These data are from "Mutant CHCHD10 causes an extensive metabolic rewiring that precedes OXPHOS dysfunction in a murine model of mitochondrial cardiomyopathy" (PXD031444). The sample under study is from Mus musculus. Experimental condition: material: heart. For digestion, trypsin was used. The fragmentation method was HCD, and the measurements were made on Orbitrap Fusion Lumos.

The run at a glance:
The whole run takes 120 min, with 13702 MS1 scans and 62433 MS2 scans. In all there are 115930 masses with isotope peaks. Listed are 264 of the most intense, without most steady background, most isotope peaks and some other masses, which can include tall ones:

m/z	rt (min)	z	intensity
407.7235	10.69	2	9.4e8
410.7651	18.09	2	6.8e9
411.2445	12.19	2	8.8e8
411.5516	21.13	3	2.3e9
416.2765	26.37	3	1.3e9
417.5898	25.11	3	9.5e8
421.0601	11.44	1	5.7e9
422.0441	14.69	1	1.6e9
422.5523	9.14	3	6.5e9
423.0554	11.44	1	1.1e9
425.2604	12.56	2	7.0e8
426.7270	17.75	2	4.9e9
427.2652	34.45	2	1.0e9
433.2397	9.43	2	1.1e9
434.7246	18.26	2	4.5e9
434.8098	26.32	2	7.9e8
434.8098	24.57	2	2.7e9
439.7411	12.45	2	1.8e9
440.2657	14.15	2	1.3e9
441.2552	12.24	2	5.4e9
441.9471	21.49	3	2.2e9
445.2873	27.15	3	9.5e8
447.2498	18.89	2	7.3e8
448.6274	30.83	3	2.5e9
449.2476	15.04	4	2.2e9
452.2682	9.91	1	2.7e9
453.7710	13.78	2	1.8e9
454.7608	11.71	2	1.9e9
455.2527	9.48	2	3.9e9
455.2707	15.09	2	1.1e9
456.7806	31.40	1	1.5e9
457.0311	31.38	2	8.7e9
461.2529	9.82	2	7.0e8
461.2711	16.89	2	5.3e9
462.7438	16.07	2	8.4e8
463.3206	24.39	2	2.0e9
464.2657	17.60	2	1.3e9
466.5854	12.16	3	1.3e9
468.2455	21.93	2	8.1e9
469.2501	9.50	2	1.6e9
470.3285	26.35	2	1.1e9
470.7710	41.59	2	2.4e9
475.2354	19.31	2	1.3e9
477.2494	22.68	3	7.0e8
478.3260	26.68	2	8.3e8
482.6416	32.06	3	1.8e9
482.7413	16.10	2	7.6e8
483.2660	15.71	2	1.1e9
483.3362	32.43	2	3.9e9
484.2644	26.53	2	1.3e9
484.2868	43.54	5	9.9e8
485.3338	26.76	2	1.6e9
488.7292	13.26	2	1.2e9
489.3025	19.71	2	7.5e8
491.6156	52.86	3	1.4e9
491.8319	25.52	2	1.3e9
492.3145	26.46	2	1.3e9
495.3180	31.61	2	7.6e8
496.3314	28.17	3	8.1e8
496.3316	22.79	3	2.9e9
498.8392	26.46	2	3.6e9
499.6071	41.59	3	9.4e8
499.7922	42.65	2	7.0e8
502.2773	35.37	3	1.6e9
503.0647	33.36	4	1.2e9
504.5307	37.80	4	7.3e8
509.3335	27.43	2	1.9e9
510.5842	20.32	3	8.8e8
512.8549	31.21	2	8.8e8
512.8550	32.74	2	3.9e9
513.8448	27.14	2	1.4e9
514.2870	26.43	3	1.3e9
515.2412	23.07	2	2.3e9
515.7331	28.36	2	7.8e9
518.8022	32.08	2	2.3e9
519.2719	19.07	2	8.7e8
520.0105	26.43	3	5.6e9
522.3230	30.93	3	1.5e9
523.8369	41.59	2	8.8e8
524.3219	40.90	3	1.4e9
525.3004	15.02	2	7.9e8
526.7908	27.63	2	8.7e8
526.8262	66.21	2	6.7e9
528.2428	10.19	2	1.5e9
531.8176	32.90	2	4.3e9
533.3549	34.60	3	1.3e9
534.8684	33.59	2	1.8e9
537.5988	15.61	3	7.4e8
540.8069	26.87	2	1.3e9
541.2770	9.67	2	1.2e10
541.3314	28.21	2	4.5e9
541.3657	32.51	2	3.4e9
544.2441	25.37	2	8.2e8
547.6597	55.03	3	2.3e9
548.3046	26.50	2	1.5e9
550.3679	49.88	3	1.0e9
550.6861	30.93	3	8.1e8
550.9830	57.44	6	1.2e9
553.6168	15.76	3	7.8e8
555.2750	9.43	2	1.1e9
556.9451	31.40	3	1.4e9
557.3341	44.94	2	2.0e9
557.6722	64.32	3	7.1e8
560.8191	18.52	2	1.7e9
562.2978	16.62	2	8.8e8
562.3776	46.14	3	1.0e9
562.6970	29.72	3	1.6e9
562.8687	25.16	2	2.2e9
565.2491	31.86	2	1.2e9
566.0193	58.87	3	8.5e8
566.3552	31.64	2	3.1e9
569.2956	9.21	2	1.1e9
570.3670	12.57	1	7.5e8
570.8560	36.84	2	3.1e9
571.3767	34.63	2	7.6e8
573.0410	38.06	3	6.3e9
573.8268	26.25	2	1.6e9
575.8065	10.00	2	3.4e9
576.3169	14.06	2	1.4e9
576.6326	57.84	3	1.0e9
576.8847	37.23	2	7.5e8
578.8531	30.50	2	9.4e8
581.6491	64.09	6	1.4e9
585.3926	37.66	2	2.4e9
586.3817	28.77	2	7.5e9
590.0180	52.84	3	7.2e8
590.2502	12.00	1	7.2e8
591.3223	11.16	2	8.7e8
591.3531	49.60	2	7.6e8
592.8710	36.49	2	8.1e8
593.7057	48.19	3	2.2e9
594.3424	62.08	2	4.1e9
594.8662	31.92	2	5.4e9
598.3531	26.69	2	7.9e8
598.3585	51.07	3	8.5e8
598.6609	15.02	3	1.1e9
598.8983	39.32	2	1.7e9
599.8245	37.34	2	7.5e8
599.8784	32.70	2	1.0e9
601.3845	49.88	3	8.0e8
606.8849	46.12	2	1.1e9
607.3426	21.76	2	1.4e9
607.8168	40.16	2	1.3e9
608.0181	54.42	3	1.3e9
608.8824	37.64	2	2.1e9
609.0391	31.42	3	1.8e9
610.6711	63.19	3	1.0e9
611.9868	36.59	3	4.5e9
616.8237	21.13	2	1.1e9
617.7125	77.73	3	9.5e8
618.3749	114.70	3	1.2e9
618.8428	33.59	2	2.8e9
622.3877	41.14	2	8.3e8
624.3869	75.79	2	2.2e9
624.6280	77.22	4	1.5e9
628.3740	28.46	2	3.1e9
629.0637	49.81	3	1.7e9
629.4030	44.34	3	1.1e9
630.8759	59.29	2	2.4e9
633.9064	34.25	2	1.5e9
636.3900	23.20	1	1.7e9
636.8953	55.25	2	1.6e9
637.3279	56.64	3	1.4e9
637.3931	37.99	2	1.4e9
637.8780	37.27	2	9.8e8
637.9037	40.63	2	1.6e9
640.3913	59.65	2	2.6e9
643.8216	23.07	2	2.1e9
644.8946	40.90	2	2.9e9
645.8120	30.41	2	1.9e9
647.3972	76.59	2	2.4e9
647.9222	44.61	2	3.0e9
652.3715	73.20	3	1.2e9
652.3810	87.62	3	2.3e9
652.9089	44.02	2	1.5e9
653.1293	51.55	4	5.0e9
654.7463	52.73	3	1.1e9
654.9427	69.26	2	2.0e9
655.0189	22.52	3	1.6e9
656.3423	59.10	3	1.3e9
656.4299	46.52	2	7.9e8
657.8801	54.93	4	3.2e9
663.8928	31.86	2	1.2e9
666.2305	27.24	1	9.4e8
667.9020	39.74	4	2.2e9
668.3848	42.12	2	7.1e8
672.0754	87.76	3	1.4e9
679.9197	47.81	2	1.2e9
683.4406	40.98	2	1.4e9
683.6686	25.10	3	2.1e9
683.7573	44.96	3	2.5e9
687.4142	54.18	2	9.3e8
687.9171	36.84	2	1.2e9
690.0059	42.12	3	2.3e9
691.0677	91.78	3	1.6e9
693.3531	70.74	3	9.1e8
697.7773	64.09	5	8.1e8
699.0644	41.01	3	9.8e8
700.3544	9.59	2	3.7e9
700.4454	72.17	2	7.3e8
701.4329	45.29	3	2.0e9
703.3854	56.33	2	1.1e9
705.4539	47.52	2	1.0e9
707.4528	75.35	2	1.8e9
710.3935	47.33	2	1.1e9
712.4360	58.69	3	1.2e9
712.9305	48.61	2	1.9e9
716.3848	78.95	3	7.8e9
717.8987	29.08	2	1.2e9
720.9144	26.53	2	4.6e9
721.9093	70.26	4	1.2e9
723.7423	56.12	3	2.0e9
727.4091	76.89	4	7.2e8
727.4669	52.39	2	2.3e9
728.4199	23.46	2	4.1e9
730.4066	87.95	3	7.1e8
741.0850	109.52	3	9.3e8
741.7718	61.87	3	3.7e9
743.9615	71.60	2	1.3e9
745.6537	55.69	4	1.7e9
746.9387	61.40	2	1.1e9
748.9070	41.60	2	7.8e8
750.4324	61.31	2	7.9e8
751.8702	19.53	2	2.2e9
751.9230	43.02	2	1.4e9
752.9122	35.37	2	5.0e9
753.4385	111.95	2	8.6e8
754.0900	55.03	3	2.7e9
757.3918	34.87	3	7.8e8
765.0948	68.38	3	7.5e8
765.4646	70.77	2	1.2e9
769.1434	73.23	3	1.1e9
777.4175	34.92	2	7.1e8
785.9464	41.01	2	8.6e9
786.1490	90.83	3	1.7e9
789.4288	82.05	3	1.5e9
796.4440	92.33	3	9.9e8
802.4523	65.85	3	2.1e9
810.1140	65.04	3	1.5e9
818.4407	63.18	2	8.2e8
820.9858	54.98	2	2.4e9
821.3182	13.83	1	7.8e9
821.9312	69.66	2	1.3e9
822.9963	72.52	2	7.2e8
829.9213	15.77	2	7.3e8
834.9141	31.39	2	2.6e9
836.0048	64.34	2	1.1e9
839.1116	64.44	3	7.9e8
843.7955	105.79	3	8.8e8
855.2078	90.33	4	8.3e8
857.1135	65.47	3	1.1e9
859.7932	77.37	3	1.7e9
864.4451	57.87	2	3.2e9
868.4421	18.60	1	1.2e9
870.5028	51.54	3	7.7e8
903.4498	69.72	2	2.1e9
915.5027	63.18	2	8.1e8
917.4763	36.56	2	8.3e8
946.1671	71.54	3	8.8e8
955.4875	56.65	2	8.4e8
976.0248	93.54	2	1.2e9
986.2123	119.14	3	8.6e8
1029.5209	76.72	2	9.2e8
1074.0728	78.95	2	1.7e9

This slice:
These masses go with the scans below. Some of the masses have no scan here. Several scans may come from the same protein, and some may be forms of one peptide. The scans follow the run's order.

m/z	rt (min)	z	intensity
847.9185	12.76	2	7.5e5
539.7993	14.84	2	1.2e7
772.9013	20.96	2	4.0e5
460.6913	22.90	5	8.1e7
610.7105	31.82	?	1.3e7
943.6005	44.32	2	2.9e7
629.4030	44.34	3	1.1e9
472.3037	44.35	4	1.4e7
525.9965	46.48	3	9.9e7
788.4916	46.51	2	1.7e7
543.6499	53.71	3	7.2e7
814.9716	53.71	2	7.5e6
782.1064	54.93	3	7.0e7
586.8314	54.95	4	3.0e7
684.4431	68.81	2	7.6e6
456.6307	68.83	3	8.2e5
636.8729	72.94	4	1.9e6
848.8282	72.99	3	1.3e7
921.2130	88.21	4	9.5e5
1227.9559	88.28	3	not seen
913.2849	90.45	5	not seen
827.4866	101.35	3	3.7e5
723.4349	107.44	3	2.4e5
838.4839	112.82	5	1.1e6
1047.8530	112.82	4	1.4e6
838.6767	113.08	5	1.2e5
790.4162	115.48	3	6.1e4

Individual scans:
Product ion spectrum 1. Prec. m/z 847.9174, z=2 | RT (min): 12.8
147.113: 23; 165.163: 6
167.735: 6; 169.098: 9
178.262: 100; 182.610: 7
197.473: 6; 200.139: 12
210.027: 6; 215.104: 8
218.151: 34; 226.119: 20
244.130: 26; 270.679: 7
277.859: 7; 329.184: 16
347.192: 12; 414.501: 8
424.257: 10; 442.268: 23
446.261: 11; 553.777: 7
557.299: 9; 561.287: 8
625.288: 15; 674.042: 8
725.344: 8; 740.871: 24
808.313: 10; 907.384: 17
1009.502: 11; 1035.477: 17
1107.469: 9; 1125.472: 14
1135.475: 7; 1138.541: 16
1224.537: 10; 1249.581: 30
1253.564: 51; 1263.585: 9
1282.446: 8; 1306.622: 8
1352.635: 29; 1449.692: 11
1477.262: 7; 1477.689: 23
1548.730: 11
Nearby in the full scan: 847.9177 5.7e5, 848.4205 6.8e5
Interpreted peaks: no ion series assigned
Plausible peptides: no peptide assigned

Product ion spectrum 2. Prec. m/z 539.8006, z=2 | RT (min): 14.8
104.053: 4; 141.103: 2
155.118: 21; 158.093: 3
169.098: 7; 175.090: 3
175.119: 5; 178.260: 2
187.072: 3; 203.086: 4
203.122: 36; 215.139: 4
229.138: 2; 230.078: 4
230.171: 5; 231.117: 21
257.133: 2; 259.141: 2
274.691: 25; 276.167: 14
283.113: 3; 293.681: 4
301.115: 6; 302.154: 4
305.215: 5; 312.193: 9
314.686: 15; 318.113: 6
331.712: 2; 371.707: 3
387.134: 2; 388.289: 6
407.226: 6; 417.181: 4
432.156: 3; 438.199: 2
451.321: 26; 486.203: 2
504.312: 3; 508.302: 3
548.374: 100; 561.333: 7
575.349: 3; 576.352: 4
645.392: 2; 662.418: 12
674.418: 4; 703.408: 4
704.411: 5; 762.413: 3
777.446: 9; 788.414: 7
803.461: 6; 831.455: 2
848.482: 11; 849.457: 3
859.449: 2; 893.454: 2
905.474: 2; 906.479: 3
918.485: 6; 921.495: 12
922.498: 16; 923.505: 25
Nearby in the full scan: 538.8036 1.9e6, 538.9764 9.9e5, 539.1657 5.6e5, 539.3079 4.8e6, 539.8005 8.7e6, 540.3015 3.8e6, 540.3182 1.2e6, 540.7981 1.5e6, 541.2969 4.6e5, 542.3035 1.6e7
Interpreted peaks: 451.321 y1 +K(tmtpro), 548.374 y2 +P, 662.418 y3 +N, 777.446 y4 +D, 848.482 y5 +A, 231.117 b2 +VM, 302.154 b3 +A, 417.181 b4 +D, 645.392 y3-NH3, 831.455 y5-NH3, 203.122 a2, 175.090 internal MA-CO, 187.072 internal AD, 203.086 internal MA, 230.078 internal DN, 301.115 internal ADN, 318.113 internal MAD, 432.156 internal MADN, 104.053 immonium M, 305.215 whole tag
Plausible peptides:
* VMADNPK(tmtpro) (prob. 0.99)

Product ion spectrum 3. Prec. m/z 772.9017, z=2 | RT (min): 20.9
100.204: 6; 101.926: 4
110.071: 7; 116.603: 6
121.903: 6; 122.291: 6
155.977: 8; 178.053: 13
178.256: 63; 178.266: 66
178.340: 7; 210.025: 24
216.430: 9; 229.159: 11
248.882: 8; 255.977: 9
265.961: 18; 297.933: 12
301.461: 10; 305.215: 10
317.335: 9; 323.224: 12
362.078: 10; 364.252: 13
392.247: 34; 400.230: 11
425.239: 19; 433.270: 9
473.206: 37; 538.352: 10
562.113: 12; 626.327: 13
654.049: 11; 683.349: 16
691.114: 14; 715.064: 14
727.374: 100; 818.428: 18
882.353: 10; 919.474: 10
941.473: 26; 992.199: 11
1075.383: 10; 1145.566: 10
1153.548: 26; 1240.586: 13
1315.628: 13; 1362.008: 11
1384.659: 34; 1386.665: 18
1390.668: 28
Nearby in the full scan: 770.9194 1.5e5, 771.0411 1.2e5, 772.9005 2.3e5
Interpreted peaks: 400.230 y3 +QPR, 626.327 y5 +PE, 727.374 y6 +T, 941.473 y8 +VD, 1153.548 y10 +PD, 392.247 b1 +(tmtpro)-S, 818.428 b5, 919.474 b6 +T, 1145.566 b8 +PE, 364.252 a1, 305.215 whole tag
Plausible peptides:
* (tmtpro)-SPDVDTPEQPR (prob. 0.98)

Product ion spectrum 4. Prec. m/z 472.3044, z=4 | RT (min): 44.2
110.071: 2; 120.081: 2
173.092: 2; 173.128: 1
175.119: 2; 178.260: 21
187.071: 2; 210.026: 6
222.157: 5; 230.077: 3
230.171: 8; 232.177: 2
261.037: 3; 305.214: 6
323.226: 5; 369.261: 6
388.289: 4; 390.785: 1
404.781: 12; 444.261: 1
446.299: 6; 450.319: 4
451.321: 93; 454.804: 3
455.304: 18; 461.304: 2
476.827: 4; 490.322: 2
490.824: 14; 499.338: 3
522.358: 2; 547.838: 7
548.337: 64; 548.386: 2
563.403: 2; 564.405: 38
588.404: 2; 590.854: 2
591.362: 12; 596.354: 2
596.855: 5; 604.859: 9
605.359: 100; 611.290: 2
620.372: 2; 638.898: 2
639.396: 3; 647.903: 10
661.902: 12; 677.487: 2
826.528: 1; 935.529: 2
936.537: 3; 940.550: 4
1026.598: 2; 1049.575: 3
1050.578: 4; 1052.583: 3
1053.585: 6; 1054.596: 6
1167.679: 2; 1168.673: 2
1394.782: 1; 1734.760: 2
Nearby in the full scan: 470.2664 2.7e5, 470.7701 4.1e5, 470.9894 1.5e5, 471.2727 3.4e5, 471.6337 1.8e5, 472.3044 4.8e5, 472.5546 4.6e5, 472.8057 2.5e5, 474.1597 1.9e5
Interpreted peaks: 451.321 y1 +K(tmtpro), 564.405 y2 +I, 677.487 y3 +L, 369.261 b1²⁺ +(tmtpro)-K(tmtpro), 404.781 b2²⁺ +A, 455.304 b3²⁺ +T, 490.824 b4²⁺ +A, 548.337 b5²⁺ +D, 605.359 b6²⁺ +N, 661.902 b7²⁺ +L, 446.299 b3-H2O²⁺, 596.354 b6-H2O²⁺, 173.092 internal AT, 187.071 internal AD, 230.077 internal DN, 305.214 whole tag
Plausible peptides:
* (tmtpro)-K(tmtpro)ATADNLIK(tmtpro) (prob. 0.99)

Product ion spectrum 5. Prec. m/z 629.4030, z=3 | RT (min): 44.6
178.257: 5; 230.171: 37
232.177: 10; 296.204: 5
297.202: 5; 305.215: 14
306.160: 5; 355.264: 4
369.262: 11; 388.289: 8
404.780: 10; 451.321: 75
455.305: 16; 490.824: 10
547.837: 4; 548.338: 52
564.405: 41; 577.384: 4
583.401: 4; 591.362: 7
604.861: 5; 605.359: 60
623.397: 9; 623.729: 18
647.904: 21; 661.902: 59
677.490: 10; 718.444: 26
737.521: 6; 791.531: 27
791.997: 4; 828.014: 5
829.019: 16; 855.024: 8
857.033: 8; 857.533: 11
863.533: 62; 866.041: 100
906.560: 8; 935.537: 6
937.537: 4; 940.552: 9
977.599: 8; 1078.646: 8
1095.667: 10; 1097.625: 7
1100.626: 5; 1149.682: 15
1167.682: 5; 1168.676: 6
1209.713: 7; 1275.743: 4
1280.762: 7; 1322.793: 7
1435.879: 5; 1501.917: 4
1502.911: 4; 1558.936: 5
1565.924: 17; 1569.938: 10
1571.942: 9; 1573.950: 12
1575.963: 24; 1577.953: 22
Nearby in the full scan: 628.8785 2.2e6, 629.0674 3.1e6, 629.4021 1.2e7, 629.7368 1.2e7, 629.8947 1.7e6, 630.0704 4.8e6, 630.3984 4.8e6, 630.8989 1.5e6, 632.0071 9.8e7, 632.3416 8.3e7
Same neutral mass as scan 4, at another charge and at about the same time. The peaks in common include scan 4's b3²⁺, b4²⁺, b5²⁺, b6²⁺, b7²⁺, y1, y2 and y3.
Interpreted peaks: 451.321 y1 +K(tmtpro), 564.405 y2 +I, 677.490 y3 +L, 791.531 y4 +N, 906.560 y5 +D, 977.599 y6 +A, 1078.646 y7 +T, 1149.682 y8 +A, 737.521 b1 +(tmtpro)-K(tmtpro), 369.262 b1²⁺, 404.780 b2²⁺ +A, 455.305 b3²⁺ +T, 490.824 b4²⁺ +A, 1095.667 b5 +D, 548.338 b5²⁺, 1209.713 b6 +N, 605.359 b6²⁺, 1322.793 b7 +L, 661.902 b7²⁺, 1435.879 b8 +I, 718.444 b8²⁺, 623.397 parent-H2O³⁺, 623.729 parent-NH3³⁺, 305.215 whole tag
Plausible peptides:
* (tmtpro)-K(tmtpro)ATADNLIK(tmtpro) (prob. 0.99)

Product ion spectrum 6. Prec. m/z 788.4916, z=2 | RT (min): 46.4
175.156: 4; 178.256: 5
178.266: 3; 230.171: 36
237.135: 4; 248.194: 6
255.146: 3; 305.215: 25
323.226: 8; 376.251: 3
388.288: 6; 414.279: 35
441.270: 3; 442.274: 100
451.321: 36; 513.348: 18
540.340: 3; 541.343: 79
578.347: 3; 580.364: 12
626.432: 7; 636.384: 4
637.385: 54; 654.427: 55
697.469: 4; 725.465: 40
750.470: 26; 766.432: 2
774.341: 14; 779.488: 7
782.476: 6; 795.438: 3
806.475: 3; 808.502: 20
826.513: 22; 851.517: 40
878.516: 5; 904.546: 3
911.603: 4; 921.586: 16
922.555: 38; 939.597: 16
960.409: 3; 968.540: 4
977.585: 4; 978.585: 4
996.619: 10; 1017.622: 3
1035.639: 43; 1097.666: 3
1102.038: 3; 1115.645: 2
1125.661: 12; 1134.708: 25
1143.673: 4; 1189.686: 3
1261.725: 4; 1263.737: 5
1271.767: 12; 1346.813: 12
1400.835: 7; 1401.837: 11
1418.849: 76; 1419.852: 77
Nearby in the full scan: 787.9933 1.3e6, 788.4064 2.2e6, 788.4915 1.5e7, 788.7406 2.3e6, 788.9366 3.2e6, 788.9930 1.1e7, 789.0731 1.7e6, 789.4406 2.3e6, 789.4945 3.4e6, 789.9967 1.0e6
Interpreted peaks: 451.321 y1 +K(tmtpro), 580.364 y2 +E, 637.385 y3 +G, 750.470 y4 +L, 851.517 y5 +T, 922.555 y6 +A, 1035.639 y7 +L, 1134.708 y8 +V, 442.274 b1 +(tmtpro)-H, 541.343 b2 +V, 654.427 b3 +L, 725.465 b4 +A, 826.513 b5 +T, 939.597 b6 +L, 996.619 b7 +G, 1125.661 b8 +E, 904.546 y6-H2O, 1017.622 y7-H2O, 808.502 b5-H2O, 921.586 b6-H2O, 414.279 a1, 513.348 a2, 626.432 a3, 697.469 a4, 911.603 a6, 1097.666 a8, 779.488 parent-H2O²⁺, 305.215 whole tag
Plausible peptides:
* (tmtpro)-HVLATLGEK(tmtpro) (prob. 0.99)

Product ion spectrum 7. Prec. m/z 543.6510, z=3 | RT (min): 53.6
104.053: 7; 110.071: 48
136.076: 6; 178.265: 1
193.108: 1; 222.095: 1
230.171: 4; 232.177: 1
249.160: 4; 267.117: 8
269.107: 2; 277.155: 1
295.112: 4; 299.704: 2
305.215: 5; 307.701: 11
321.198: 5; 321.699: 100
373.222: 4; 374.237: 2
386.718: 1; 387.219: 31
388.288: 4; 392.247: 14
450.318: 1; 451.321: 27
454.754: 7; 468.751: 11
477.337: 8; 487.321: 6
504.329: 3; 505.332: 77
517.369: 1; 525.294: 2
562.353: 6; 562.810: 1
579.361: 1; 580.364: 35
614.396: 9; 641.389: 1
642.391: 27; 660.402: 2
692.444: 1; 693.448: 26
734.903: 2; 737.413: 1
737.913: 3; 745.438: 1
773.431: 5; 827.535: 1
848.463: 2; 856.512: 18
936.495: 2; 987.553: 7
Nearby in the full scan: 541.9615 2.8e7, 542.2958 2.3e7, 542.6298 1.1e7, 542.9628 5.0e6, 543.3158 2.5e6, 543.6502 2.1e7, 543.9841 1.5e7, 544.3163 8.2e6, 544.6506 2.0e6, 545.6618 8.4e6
Interpreted peaks: 451.321 y1 +K(tmtpro), 580.364 y2 +E, 693.448 y3 +L, 856.512 y4 +Y, 987.553 y5 +M, 562.810 y6²⁺ +H, 392.247 b1 +(tmtpro)-S, 505.332 b2 +L, 642.391 b3 +H, 321.699 b3²⁺, 773.431 b4 +M, 387.219 b4²⁺, 936.495 b5 +Y, 468.751 b5²⁺, 525.294 b6²⁺ +L, 562.353 y2-H2O, 487.321 b2-H2O, 477.337 a2, 614.396 a3, 745.438 a4, 249.160 internal YL-CO, 267.117 internal MY-CO, 269.107 internal HM, 277.155 internal YL, 295.112 internal MY, 104.053 immonium M, 110.071 immonium H, 136.076 immonium Y, 305.215 whole tag
Plausible peptides:
* (tmtpro)-SLHMYLEK(tmtpro) (prob. 0.99)

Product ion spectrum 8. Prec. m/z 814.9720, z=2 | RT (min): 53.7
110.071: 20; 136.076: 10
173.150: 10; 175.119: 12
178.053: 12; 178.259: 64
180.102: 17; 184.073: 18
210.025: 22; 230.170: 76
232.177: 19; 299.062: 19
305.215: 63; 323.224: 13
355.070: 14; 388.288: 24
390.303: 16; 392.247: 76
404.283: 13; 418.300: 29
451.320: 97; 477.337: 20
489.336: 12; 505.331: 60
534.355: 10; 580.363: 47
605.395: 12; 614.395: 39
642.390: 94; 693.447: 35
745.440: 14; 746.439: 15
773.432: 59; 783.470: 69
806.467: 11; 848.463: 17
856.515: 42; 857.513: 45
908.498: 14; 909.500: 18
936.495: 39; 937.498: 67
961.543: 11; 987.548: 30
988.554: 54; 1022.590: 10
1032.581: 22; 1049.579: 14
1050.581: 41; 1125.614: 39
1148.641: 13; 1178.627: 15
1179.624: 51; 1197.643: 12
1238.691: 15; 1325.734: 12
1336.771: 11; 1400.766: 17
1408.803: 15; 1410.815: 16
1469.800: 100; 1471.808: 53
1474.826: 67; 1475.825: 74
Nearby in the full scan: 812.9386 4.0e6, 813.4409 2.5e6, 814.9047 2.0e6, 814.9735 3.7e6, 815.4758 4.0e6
Same neutral mass as scan 7, at another charge and at about the same time. The peaks in common include that scan's b3, b4, b5, y1, y2, y3, y4 and y5.
Interpreted peaks: 451.320 y1 +K(tmtpro), 580.363 y2 +E, 693.447 y3 +L, 856.515 y4 +Y, 987.548 y5 +M, 392.247 b1 +(tmtpro)-S, 505.331 b2 +L, 642.390 b3 +H, 773.432 b4 +M, 936.495 b5 +Y, 1049.579 b6 +L, 1178.627 b7 +E, 477.337 a2, 614.395 a3, 745.440 a4, 908.498 a5, 110.071 immonium H, 136.076 immonium Y, 305.215 whole tag, 857.513 y4+i
Plausible peptides:
* (tmtpro)-SLHMYLEK(tmtpro) (prob. 0.99)

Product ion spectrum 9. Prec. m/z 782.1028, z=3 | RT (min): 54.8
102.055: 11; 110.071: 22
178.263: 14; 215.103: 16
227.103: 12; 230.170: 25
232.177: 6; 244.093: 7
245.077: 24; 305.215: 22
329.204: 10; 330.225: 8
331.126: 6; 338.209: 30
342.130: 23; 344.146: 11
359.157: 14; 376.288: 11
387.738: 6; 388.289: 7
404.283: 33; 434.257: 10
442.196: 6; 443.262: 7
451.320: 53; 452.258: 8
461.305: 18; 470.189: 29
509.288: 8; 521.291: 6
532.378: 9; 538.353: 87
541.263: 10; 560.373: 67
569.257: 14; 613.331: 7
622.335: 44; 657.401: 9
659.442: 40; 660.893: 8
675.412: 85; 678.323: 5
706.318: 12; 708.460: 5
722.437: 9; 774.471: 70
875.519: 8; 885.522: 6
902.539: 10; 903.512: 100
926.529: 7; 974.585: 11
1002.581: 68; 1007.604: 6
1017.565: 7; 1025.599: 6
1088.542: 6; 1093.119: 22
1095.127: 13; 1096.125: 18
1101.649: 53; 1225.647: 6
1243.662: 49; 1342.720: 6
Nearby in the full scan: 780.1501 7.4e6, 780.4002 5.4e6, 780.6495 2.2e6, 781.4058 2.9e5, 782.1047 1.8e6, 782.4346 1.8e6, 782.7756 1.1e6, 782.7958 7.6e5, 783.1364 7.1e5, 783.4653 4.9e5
Interpreted peaks: 451.320 y1 +K(tmtpro), 538.353 y2 +S, 675.412 y3 +H, 338.209 y3²⁺, 902.539 y5 +QV, 1017.565 y6 +D, 509.288 y6²⁺, 1243.662 y8 +PE, 622.335 y8²⁺, 1342.720 y9 +V, 404.283 b1 +(tmtpro)-V, 461.305 b2 +G, 560.373 b3 +V, 659.442 b4 +V, 774.471 b5 +D, 903.512 b6 +E, 1002.581 b7 +V, 1101.649 b8 +V, 657.401 y3-H2O, 329.204 y3-H2O²⁺, 443.262 y5-NH3²⁺, 1225.647 y8-H2O, 613.331 y8-H2O²⁺, 376.288 a1, 532.378 a3, 875.519 a6, 974.585 a7, 215.103 internal VD, 227.103 internal PE, 244.093 internal DQ, 245.077 internal DE, 342.130 internal PED, 344.146 internal VDE, 470.189 internal PEDQ, 569.257 internal PEDQV, 706.318 internal PEDQVH, 102.055 immonium E, 110.071 immonium H, 305.215 whole tag
Plausible peptides:
* (tmtpro)-VGVVDEVVPEDQVHSK(tmtpro) (prob. 0.90)

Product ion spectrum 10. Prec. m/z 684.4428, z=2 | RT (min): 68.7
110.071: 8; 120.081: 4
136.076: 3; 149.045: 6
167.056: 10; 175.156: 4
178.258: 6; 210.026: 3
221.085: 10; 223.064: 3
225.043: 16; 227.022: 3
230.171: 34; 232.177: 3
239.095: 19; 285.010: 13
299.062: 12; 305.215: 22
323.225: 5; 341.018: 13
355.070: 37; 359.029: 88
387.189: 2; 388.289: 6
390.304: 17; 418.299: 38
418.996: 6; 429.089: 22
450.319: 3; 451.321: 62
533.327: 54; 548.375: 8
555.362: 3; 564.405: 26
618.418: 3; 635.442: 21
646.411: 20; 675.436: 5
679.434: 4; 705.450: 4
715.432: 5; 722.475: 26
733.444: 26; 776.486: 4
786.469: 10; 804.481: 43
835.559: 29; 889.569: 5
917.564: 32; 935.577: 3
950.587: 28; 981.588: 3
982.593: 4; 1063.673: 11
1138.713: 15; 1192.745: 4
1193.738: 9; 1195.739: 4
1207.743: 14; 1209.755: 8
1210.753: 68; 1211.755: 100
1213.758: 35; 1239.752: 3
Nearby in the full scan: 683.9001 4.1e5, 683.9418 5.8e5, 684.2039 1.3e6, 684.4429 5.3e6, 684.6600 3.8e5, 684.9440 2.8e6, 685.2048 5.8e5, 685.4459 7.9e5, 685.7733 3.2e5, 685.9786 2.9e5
Interpreted peaks: 451.321 y1 +K(tmtpro), 564.405 y2 +I, 635.442 y3 +A, 722.475 y4 +S, 835.559 y5 +L, 950.587 y6 +D, 418.299 b1 +(tmtpro)-I, 533.327 b2 +D, 646.411 b3 +L, 733.444 b4 +S, 804.481 b5 +A, 917.564 b6 +I, 705.450 y4-NH3, 715.432 b4-H2O, 786.469 b5-H2O, 390.304 a1, 618.418 a3, 776.486 a5, 889.569 a6, 675.436 parent-H2O²⁺, 387.189 internal DLSA, 305.215 whole tag
Plausible peptides:
* (tmtpro)-IDLSAIK(tmtpro) (prob. 0.70)
* (tmtpro)-LDISALK(tmtpro) (prob. 0.25)
Mass alone cannot separate the I and L versions.

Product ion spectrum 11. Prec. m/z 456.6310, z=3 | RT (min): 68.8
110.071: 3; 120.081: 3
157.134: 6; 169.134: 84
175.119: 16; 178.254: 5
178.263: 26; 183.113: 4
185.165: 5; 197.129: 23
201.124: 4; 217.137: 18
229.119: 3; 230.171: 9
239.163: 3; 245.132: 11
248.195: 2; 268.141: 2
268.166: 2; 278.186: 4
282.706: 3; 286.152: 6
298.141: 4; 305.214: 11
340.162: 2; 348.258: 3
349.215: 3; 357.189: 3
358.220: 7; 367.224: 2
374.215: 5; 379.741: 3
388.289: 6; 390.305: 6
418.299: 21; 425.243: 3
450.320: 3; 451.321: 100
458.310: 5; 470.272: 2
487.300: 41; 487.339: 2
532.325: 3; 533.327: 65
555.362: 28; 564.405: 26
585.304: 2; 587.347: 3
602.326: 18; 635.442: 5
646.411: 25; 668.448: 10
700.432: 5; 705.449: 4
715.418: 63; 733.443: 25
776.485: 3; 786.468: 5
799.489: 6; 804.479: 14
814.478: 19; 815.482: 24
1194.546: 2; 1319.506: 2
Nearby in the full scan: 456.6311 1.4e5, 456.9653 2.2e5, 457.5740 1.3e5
Interpreted peaks: 451.321 y1 +K(tmtpro), 564.405 y2 +I, 282.706 y2²⁺, 635.442 y3 +A, 418.299 b1 +(tmtpro)-I, 533.327 b2 +D, 646.411 b3 +L, 733.443 b4 +S, 804.479 b5 +A, 705.449 y4-NH3, 786.468 b5-H2O, 390.305 a1, 776.485 a5, 183.113 internal LS-H2O, 201.124 internal LS, 229.119 internal DL, 305.214 whole tag
Plausible peptides:
* (tmtpro)-IDLSAIK(tmtpro) (prob. 0.70)
* (tmtpro)-LDISALK(tmtpro) (prob. 0.25)
Mass alone cannot separate the I and L versions.

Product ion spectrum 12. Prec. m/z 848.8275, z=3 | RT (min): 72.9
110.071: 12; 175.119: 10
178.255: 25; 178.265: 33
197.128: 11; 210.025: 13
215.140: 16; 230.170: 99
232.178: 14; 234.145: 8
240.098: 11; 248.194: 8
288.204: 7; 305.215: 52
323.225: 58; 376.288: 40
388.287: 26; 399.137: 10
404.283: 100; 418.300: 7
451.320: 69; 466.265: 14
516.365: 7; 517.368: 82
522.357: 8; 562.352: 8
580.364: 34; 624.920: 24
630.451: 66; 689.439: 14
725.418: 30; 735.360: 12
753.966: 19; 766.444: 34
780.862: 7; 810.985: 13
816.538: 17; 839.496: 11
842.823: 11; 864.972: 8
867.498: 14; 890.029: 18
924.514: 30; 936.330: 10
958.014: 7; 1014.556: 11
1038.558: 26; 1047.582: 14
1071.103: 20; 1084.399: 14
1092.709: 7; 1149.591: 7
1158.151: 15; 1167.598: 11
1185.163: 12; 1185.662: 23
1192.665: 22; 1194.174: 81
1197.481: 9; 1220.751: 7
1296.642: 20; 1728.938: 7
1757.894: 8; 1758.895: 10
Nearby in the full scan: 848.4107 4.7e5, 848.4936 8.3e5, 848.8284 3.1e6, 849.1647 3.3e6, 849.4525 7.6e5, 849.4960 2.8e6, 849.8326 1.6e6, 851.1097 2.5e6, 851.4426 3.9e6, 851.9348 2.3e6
Interpreted peaks: 451.320 y1 +K(tmtpro), 580.364 y2 +E, 766.444 y3 +W, 867.498 y4 +T, 924.514 y5 +G, 1038.558 y6 +N, 1167.598 y7 +E, 1296.642 y8 +E, 1728.938 y9 +K(tmtpro), 864.972 y9²⁺, 958.014 y10²⁺ +W, 1014.556 y11²⁺ +I, 1071.103 y12²⁺ +I, 404.283 b1 +(tmtpro)-V, 517.368 b2 +I, 630.451 b3 +I, 816.538 b4 +W, 624.920 b5²⁺ +K(tmtpro), 689.439 b6²⁺ +E, 753.966 b7²⁺ +E, 810.985 b8²⁺ +N, 839.496 b9²⁺ +G, 1047.582 b12²⁺ +TWE, 562.352 y2-H2O, 1149.591 y7-H2O, 376.288 a1, 842.823 parent-H2O³⁺, 305.215 whole tag
Plausible peptides:
* (tmtpro)-VIIWK(tmtpro)EENGTWEK(tmtpro) (prob. 0.99)

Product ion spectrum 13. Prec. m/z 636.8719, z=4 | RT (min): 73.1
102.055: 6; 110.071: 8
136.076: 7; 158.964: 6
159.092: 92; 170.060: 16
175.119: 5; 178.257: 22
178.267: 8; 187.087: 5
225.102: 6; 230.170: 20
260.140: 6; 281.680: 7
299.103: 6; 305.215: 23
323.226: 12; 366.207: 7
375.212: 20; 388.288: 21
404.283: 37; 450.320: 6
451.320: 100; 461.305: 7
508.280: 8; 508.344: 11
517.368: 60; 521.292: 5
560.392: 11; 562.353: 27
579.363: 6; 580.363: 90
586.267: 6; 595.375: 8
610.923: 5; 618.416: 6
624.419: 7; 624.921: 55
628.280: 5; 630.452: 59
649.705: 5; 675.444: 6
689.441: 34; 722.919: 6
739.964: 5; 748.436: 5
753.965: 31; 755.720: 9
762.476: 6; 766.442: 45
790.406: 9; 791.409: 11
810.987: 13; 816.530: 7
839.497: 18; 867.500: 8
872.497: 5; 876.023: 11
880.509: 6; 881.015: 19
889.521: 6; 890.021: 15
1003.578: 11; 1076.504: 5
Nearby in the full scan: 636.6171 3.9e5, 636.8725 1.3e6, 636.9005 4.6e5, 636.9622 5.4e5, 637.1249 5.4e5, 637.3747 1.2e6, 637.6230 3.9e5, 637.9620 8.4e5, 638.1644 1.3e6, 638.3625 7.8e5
Same neutral mass as scan 12, at another charge and at about the same time. Shared peaks include scan 12's b5²⁺, b6²⁺, b7²⁺, b8²⁺, b9²⁺, y1, y2 and y3.
Interpreted peaks: 451.320 y1 +K(tmtpro), 580.363 y2 +E, 766.442 y3 +W, 404.283 b1 +(tmtpro)-V, 517.368 b2 +I, 630.452 b3 +I, 816.530 b4 +W, 624.921 b5²⁺ +K(tmtpro), 689.441 b6²⁺ +E, 753.965 b7²⁺ +E, 810.987 b8²⁺ +N, 839.497 b9²⁺ +G, 890.021 b10²⁺ +T, 562.353 y2-H2O, 281.680 y2-H2O²⁺, 748.436 y3-H2O, 375.212 y3-NH3²⁺, 881.015 b10-H2O²⁺, 102.055 immonium E, 159.092 immonium W, 305.215 whole tag
Plausible peptides:
* (tmtpro)-VIIWK(tmtpro)EENGTWEK(tmtpro) (prob. 0.99)

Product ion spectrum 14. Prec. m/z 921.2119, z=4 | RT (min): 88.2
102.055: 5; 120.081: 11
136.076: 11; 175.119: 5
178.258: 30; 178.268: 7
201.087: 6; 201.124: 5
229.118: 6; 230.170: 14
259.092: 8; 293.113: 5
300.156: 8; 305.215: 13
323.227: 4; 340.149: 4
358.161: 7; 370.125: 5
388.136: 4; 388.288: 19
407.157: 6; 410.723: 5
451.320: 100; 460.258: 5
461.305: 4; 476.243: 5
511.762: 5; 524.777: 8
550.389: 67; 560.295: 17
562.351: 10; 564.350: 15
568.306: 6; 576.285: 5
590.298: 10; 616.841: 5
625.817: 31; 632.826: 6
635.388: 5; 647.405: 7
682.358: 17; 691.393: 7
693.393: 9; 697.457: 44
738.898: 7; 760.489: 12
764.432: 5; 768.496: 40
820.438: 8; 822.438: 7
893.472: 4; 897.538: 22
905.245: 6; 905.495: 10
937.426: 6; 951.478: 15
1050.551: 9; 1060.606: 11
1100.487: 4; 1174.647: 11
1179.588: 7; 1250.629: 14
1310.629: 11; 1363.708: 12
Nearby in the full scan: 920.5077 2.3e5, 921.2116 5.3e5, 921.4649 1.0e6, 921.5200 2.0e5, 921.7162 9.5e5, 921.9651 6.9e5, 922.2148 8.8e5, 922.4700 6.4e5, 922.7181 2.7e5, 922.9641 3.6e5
Interpreted peaks: 451.320 y1 +K(tmtpro), 550.389 y2 +V, 697.457 y3 +F, 768.496 y4 +A, 897.538 y5 +E, 1060.606 y6 +Y, 1174.647 y7 +N, 564.350 b2 +MK(tmtpro), 693.393 b3 +E, 822.438 b4 +E, 951.478 b5 +E, 476.243 b5²⁺, 1050.551 b6 +V, 1179.588 b7 +E, 590.298 b7²⁺, 1250.629 b8 +A, 625.817 b8²⁺, 1363.708 b9 +L, 682.358 b9²⁺, 738.898 b10²⁺ +L, 201.087 internal EA, 201.124 internal EV-CO, 229.118 internal EV, 259.092 internal EE, 293.113 internal YE, 300.156 internal VEA, 340.149 internal EEV-H2O, 358.161 internal EEV, 370.125 internal EEE-H2O, 388.136 internal EEE, 407.157 internal NYE, 562.351 internal K(tmtpro)E, 691.393 internal K(tmtpro)EE, 820.438 internal K(tmtpro)EEE, 102.055 immonium E, 120.081 immonium F, 136.076 immonium Y, 305.215 whole tag
Plausible peptides:
* MK(tmtpro)EEEVEALLAGQEDSNGC(cam)INYEAFVK(tmtpro) (prob. 0.99)

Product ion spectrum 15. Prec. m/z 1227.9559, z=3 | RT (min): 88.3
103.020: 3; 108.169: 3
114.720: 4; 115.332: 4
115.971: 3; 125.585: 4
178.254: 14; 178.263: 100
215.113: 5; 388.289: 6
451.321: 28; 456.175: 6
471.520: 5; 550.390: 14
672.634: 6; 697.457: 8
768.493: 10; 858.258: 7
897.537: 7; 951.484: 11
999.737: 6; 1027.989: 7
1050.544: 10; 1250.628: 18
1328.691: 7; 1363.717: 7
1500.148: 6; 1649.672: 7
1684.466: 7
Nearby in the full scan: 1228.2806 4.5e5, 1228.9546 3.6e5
Same neutral mass as scan 14, in a different charge state and at about the same time. Recurring here: that scan's b6, b8, b9, y1, y2, y3, y4 and y5.
Interpreted peaks: 451.321 y1 +K(tmtpro), 550.390 y2 +V, 697.457 y3 +F, 768.493 y4 +A, 897.537 y5 +E, 951.484 b5, 1050.544 b6 +V, 1250.628 b8 +EA, 1363.717 b9 +L
Plausible peptides:
* MK(tmtpro)EEEVEALLAGQEDSNGC(cam)INYEAFVK(tmtpro) (prob. 0.90)

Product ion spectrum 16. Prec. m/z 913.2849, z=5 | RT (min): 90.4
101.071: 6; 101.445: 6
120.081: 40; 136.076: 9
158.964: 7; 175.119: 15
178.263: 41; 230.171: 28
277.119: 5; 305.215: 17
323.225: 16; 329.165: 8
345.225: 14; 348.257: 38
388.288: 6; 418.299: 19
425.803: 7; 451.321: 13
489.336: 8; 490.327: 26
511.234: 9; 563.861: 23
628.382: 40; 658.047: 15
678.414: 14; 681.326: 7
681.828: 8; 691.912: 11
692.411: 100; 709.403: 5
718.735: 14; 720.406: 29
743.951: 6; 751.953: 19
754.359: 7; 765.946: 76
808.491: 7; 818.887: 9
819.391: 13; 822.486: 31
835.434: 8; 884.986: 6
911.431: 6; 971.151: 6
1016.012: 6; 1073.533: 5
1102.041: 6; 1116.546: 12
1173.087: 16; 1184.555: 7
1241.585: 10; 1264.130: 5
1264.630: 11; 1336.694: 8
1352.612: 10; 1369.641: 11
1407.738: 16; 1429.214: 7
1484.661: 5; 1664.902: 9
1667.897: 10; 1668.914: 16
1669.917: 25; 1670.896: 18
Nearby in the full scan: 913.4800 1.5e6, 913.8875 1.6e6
Interpreted peaks: 175.119 y1 +R, 345.225 y3 +GL, 720.406 y6 +FVE, 835.434 y7 +D, 1184.555 y10 +GYE, 1241.585 y11 +G, 1369.641 y12 +Q, 1484.661 y13 +D, 1016.012 y15²⁺ +NK(tmtpro), 1116.546 y17²⁺ +SN, 1173.087 y18²⁺ +I, 425.803 b2²⁺ +(tmtpro)-K(tmtpro)I, 490.327 b3²⁺ +E, 563.861 b4²⁺ +F, 628.382 b5²⁺ +E, 692.411 b6²⁺ +Q, 765.946 b7²⁺ +F, 822.486 b8²⁺ +L, 1352.612 y12-NH3, 1264.130 y20-NH3²⁺, 277.119 internal EF, 101.071 immonium Q, 120.081 immonium F, 136.076 immonium Y, 305.215 whole tag, 1264.630 y20-NH3²⁺+i
Plausible peptides:
* (tmtpro)-K(tmtpro)IEFEQFLPM(ox)MQAISNNK(tmtpro)DQGGYEDFVEGLR (prob. 0.50)
* (tmtpro)-K(tmtpro)IEFEQFLPMM(ox)QAISNNK(tmtpro)DQGGYEDFVEGLR (prob. 0.40)
Positional isomers that this scan does not fully resolve.

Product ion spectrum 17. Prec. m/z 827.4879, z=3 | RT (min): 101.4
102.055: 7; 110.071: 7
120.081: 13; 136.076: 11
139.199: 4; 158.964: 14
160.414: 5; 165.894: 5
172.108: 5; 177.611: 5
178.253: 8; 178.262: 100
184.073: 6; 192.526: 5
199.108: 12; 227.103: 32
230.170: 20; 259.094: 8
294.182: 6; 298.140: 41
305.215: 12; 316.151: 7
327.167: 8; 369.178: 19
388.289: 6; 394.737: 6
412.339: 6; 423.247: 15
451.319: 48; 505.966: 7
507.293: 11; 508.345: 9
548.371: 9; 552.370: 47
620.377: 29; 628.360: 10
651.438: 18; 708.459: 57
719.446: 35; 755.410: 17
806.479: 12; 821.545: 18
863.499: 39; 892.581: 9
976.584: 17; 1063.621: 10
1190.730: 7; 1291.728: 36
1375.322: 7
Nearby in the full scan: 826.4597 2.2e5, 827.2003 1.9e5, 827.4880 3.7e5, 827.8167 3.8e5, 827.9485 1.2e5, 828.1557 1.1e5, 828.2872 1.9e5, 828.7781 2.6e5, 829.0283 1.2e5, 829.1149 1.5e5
Interpreted peaks: 451.319 y1 +K(tmtpro), 552.370 y2 +T, 651.438 y3 +V, 708.459 y4 +G, 821.545 y5 +I, 892.581 y6 +A, 507.293 b2 +(tmtpro)-MA, 620.377 b3 +L, 719.446 b4 +V, 806.479 b5 +S, 863.499 b6 +G, 976.584 b7 +I, 1063.621 b8 +S, 1291.728 b10 +LD, 199.108 internal PE-CO, 227.103 internal PE, 298.140 internal PEA, 316.151 internal SLD, 369.178 internal PEAA, 102.055 immonium E, 305.215 whole tag
Plausible peptides:
* (tmtpro)-MALVSGISLDPEAAIGVTK(tmtpro) (prob. 0.90)

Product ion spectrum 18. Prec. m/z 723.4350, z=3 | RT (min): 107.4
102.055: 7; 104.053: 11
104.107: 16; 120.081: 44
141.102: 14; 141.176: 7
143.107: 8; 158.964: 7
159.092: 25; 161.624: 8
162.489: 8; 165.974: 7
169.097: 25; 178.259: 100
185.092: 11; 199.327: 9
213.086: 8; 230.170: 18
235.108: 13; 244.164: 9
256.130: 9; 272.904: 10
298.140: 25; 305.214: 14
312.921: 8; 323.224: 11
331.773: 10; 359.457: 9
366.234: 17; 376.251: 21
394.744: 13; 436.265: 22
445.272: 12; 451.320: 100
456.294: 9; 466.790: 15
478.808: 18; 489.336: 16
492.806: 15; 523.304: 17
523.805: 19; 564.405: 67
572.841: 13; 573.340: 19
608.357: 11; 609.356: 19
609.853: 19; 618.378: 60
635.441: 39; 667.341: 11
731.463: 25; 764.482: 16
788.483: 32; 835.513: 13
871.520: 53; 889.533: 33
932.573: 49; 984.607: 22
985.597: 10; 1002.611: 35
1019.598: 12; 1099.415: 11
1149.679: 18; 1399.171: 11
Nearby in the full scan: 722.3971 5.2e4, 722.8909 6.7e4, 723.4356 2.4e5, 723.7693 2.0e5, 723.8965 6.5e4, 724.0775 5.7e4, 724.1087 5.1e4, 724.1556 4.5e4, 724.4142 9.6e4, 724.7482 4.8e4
Interpreted peaks: 451.320 y1 +K(tmtpro), 564.405 y2 +L, 635.441 y3 +A, 764.482 y4 +E, 835.513 y5 +A, 932.573 y6 +P, 466.790 y6²⁺, 1019.598 y7 +S, 376.251 b1 +(tmtpro)-A, 489.336 b2 +L, 618.378 b3 +Q(deam), 731.463 b4 +L, 788.483 b5 +G, 889.533 b6 +T, 1002.611 b7 +L, 1149.679 b8 +F, 871.520 b6-H2O, 984.607 b7-H2O, 985.597 b7-NH3, 141.102 internal PA-CO, 169.097 internal PA, 185.092 internal SP, 235.108 internal FS, 256.130 internal SPA, 298.140 internal PAE, 102.055 immonium E, 120.081 immonium F, 305.214 whole tag
Plausible peptides:
* (tmtpro)-ALQ(deam)LGTLFSPAEALK(tmtpro) (prob. 0.99)

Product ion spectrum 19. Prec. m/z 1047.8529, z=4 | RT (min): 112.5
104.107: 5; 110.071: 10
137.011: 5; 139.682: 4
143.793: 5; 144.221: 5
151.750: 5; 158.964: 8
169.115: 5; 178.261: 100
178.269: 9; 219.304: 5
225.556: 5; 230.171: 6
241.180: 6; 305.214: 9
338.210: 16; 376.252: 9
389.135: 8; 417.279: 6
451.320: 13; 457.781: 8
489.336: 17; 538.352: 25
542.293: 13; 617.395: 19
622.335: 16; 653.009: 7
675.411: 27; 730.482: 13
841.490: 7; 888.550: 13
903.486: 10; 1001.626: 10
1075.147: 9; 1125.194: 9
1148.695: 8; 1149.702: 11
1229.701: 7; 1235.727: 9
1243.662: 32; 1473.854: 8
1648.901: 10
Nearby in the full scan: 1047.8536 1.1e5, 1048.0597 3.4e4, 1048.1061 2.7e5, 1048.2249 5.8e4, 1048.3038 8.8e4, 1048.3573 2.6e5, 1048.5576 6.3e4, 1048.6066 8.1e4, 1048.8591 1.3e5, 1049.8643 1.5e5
Against scan 9, the neutral mass is about 1844.10 Da heavier. Recurring here: that scan's y1, y2, y3, y3²⁺, y8 and y8²⁺.
Interpreted peaks: 451.320 y1 +K(tmtpro), 538.352 y2 +S, 675.411 y3 +H, 338.210 y3²⁺, 1243.662 y8, 622.335 y8²⁺, 376.252 b1 +(tmtpro)-A, 489.336 b2 +L, 617.395 b3 +Q, 730.482 b4 +L, 888.550 b6 +GT, 1001.626 b7 +L, 1148.695 b8 +F, 1235.727 b9 +S, 1075.147 b15²⁺, 110.071 immonium H, 305.214 whole tag
Plausible peptides:
* (tmtpro)-ALQLGTLFSPAEALK(tmtpro)VGVVDEVVPEDQVHSK(tmtpro) (prob. 0.90)

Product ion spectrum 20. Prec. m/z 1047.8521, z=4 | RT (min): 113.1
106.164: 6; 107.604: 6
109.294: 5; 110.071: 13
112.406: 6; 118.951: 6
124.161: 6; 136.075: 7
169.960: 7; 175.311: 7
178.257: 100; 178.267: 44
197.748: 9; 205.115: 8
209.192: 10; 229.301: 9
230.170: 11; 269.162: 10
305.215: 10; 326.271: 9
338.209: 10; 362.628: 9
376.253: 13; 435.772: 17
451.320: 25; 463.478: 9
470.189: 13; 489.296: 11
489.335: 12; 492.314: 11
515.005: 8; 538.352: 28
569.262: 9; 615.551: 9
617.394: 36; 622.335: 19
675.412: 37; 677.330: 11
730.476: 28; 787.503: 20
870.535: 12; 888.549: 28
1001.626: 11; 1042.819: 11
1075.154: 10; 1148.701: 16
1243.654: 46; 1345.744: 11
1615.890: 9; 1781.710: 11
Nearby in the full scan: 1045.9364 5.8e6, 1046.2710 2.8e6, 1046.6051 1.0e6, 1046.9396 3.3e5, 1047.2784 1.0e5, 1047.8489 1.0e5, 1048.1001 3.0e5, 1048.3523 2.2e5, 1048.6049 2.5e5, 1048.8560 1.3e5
Same precursor as scan 19. Shared peaks include scan 19's b8, b15²⁺, y1, y2, y3, y3²⁺, y8 and y8²⁺.
Interpreted peaks: 451.320 y1 +K(tmtpro), 538.352 y2 +S, 675.412 y3 +H, 338.209 y3²⁺, 1243.654 y8, 622.335 y8²⁺, 376.253 b1 +(tmtpro)-A, 489.335 b2 +L, 617.394 b3 +Q, 730.476 b4 +L, 787.503 b5 +G, 888.549 b6 +T, 1001.626 b7 +L, 1148.701 b8 +F, 1075.154 b15²⁺, 870.535 b6-H2O, 470.189 internal PEDQ, 110.071 immonium H, 305.215 whole tag
Plausible peptides:
* (tmtpro)-ALQLGTLFSPAEALK(tmtpro)VGVVDEVVPEDQVHSK(tmtpro) (prob. 0.90)

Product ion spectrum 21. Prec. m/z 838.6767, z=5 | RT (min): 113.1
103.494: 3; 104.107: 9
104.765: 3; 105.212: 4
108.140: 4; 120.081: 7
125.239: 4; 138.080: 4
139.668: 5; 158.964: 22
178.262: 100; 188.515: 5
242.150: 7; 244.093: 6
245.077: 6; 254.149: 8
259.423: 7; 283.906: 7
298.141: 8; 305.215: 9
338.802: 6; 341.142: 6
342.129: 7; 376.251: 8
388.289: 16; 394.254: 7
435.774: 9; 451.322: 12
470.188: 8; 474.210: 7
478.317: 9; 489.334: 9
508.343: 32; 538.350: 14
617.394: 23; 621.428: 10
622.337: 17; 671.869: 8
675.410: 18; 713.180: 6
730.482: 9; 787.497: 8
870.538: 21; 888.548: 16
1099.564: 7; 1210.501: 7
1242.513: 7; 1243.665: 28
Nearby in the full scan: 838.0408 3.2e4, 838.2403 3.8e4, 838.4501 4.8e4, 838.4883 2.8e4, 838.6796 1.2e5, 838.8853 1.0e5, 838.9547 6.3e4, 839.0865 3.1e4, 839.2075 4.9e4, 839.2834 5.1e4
Interpreted peaks: 451.322 y1 +K(tmtpro), 538.350 y2 +S, 675.410 y3 +H, 1243.665 y8, 622.337 y8²⁺, 671.869 y9²⁺ +V, 376.251 b1 +(tmtpro)-A, 489.334 b2 +L, 617.394 b3 +Q, 730.482 b4 +L, 787.497 b5 +G, 888.548 b6 +T, 870.538 b6-H2O, 298.141 internal PAE, 342.129 internal PED, 470.188 internal PEDQ, 120.081 immonium F, 305.215 whole tag
Plausible peptides:
* (tmtpro)-ALQLGTLFSPAEALK(tmtpro)VGVVDEVVPEDQVHSK(tmtpro) selected as M+1 (prob. 0.90)

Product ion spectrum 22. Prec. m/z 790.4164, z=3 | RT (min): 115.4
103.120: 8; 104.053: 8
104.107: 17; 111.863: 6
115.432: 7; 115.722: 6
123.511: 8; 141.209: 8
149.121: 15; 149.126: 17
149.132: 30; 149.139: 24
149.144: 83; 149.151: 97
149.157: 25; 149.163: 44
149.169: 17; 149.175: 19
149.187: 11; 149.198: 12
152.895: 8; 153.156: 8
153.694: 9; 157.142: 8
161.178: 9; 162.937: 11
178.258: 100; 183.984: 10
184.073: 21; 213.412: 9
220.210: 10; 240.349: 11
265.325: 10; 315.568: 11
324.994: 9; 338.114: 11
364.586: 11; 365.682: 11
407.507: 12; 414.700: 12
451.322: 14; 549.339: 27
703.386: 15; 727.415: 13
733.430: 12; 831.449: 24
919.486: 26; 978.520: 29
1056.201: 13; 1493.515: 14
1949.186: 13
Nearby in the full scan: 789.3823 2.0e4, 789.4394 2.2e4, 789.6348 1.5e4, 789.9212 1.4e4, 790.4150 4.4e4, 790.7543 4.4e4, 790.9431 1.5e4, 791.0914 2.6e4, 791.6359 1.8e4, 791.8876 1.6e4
Interpreted peaks: 703.386 y6, 831.449 y8 +GA, 978.520 y9 +F, 549.339 b2 +(tmtpro)-ML, 733.430 b4 +PS, 919.486 b6 +GE, 104.053 immonium M
Plausible peptides:
* (tmtpro)-MLPSGEMEVIFGAGPLFNR (prob. 0.90)

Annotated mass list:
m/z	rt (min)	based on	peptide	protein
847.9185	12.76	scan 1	not assigned	-
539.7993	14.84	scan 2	VMADNPK(tmtpro)	Eci1
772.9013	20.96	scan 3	(tmtpro)-SPDVDTPEQPR	Prob1
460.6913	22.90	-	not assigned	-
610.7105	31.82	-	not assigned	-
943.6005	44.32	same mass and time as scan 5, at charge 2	(tmtpro)-K(tmtpro)ATADNLIK(tmtpro)	Eci1
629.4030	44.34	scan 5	(tmtpro)-K(tmtpro)ATADNLIK(tmtpro)	Eci1
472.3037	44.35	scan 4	(tmtpro)-K(tmtpro)ATADNLIK(tmtpro)	Eci1
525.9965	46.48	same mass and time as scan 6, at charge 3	(tmtpro)-HVLATLGEK(tmtpro)	Myl1 (or a close relative)
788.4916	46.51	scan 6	(tmtpro)-HVLATLGEK(tmtpro)	Myl1 (or a close relative)
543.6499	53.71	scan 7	(tmtpro)-SLHMYLEK(tmtpro)	Eci1
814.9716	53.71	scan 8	(tmtpro)-SLHMYLEK(tmtpro)	Eci1
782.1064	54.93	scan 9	(tmtpro)-VGVVDEVVPEDQVHSK(tmtpro)	Eci1
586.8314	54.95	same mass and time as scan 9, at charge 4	(tmtpro)-VGVVDEVVPEDQVHSK(tmtpro)	Eci1
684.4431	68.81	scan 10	(tmtpro)-IDLSAIK(tmtpro) (I or L uncertain)	Myl1 (or a close relative)
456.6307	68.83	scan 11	(tmtpro)-IDLSAIK(tmtpro) (I or L uncertain)	Myl1 (or a close relative)
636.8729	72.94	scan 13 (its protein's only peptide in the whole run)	(tmtpro)-VIIWK(tmtpro)EENGTWEK(tmtpro)	Sec13 (rests on one peptide)
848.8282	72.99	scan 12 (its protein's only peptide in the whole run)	(tmtpro)-VIIWK(tmtpro)EENGTWEK(tmtpro)	Sec13 (rests on one peptide)
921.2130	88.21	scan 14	MK(tmtpro)EEEVEALLAGQEDSNGC(cam)INYEAFVK(tmtpro)	Myl1
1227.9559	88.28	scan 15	MK(tmtpro)EEEVEALLAGQEDSNGC(cam)INYEAFVK(tmtpro)	Myl1
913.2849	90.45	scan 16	(tmtpro)-K(tmtpro)IEFEQFLPM(ox)MQAISNNK(tmtpro)DQGGYEDFVEGLR (site uncertain)	Myl1
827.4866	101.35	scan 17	(tmtpro)-MALVSGISLDPEAAIGVTK(tmtpro)	Stx16
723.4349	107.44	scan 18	(tmtpro)-ALQ(deam)LGTLFSPAEALK(tmtpro)	Eci1
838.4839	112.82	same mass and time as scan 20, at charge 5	(tmtpro)-ALQLGTLFSPAEALK(tmtpro)VGVVDEVVPEDQVHSK(tmtpro)	Eci1
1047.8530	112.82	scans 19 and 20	(tmtpro)-ALQLGTLFSPAEALK(tmtpro)VGVVDEVVPEDQVHSK(tmtpro)	Eci1
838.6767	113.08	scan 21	(tmtpro)-ALQLGTLFSPAEALK(tmtpro)VGVVDEVVPEDQVHSK(tmtpro) selected as M+1	Eci1
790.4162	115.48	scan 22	(tmtpro)-MLPSGEMEVIFGAGPLFNR	Prob1

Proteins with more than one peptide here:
- Scans 2, 4, 5, 7, 8, 9, 18, 19, 20 and 21: 6 peptides of Enoyl-CoA delta isomerase 1, mitochondrial (Eci1, P42125). These scans cover residues 152-158, 192-222, 247-255 and 276-283 of its 289 residues.
- Scans 3 and 22: 2 peptides of Proline rich basic protein 1 (Prob1, A0A087WR45). These scans cover residues 104-122 and 576-586 of its 1010 residues.
- Scans 6, 10, 11, 14, 15 and 16: 4 peptides of Myosin light chain 1/3, skeletal muscle isoform (Myl1, P05977). These scans cover residues 32-38, 101-131 and 148-183 of its 188 residues. 2 of the peptides could also come from a close relative.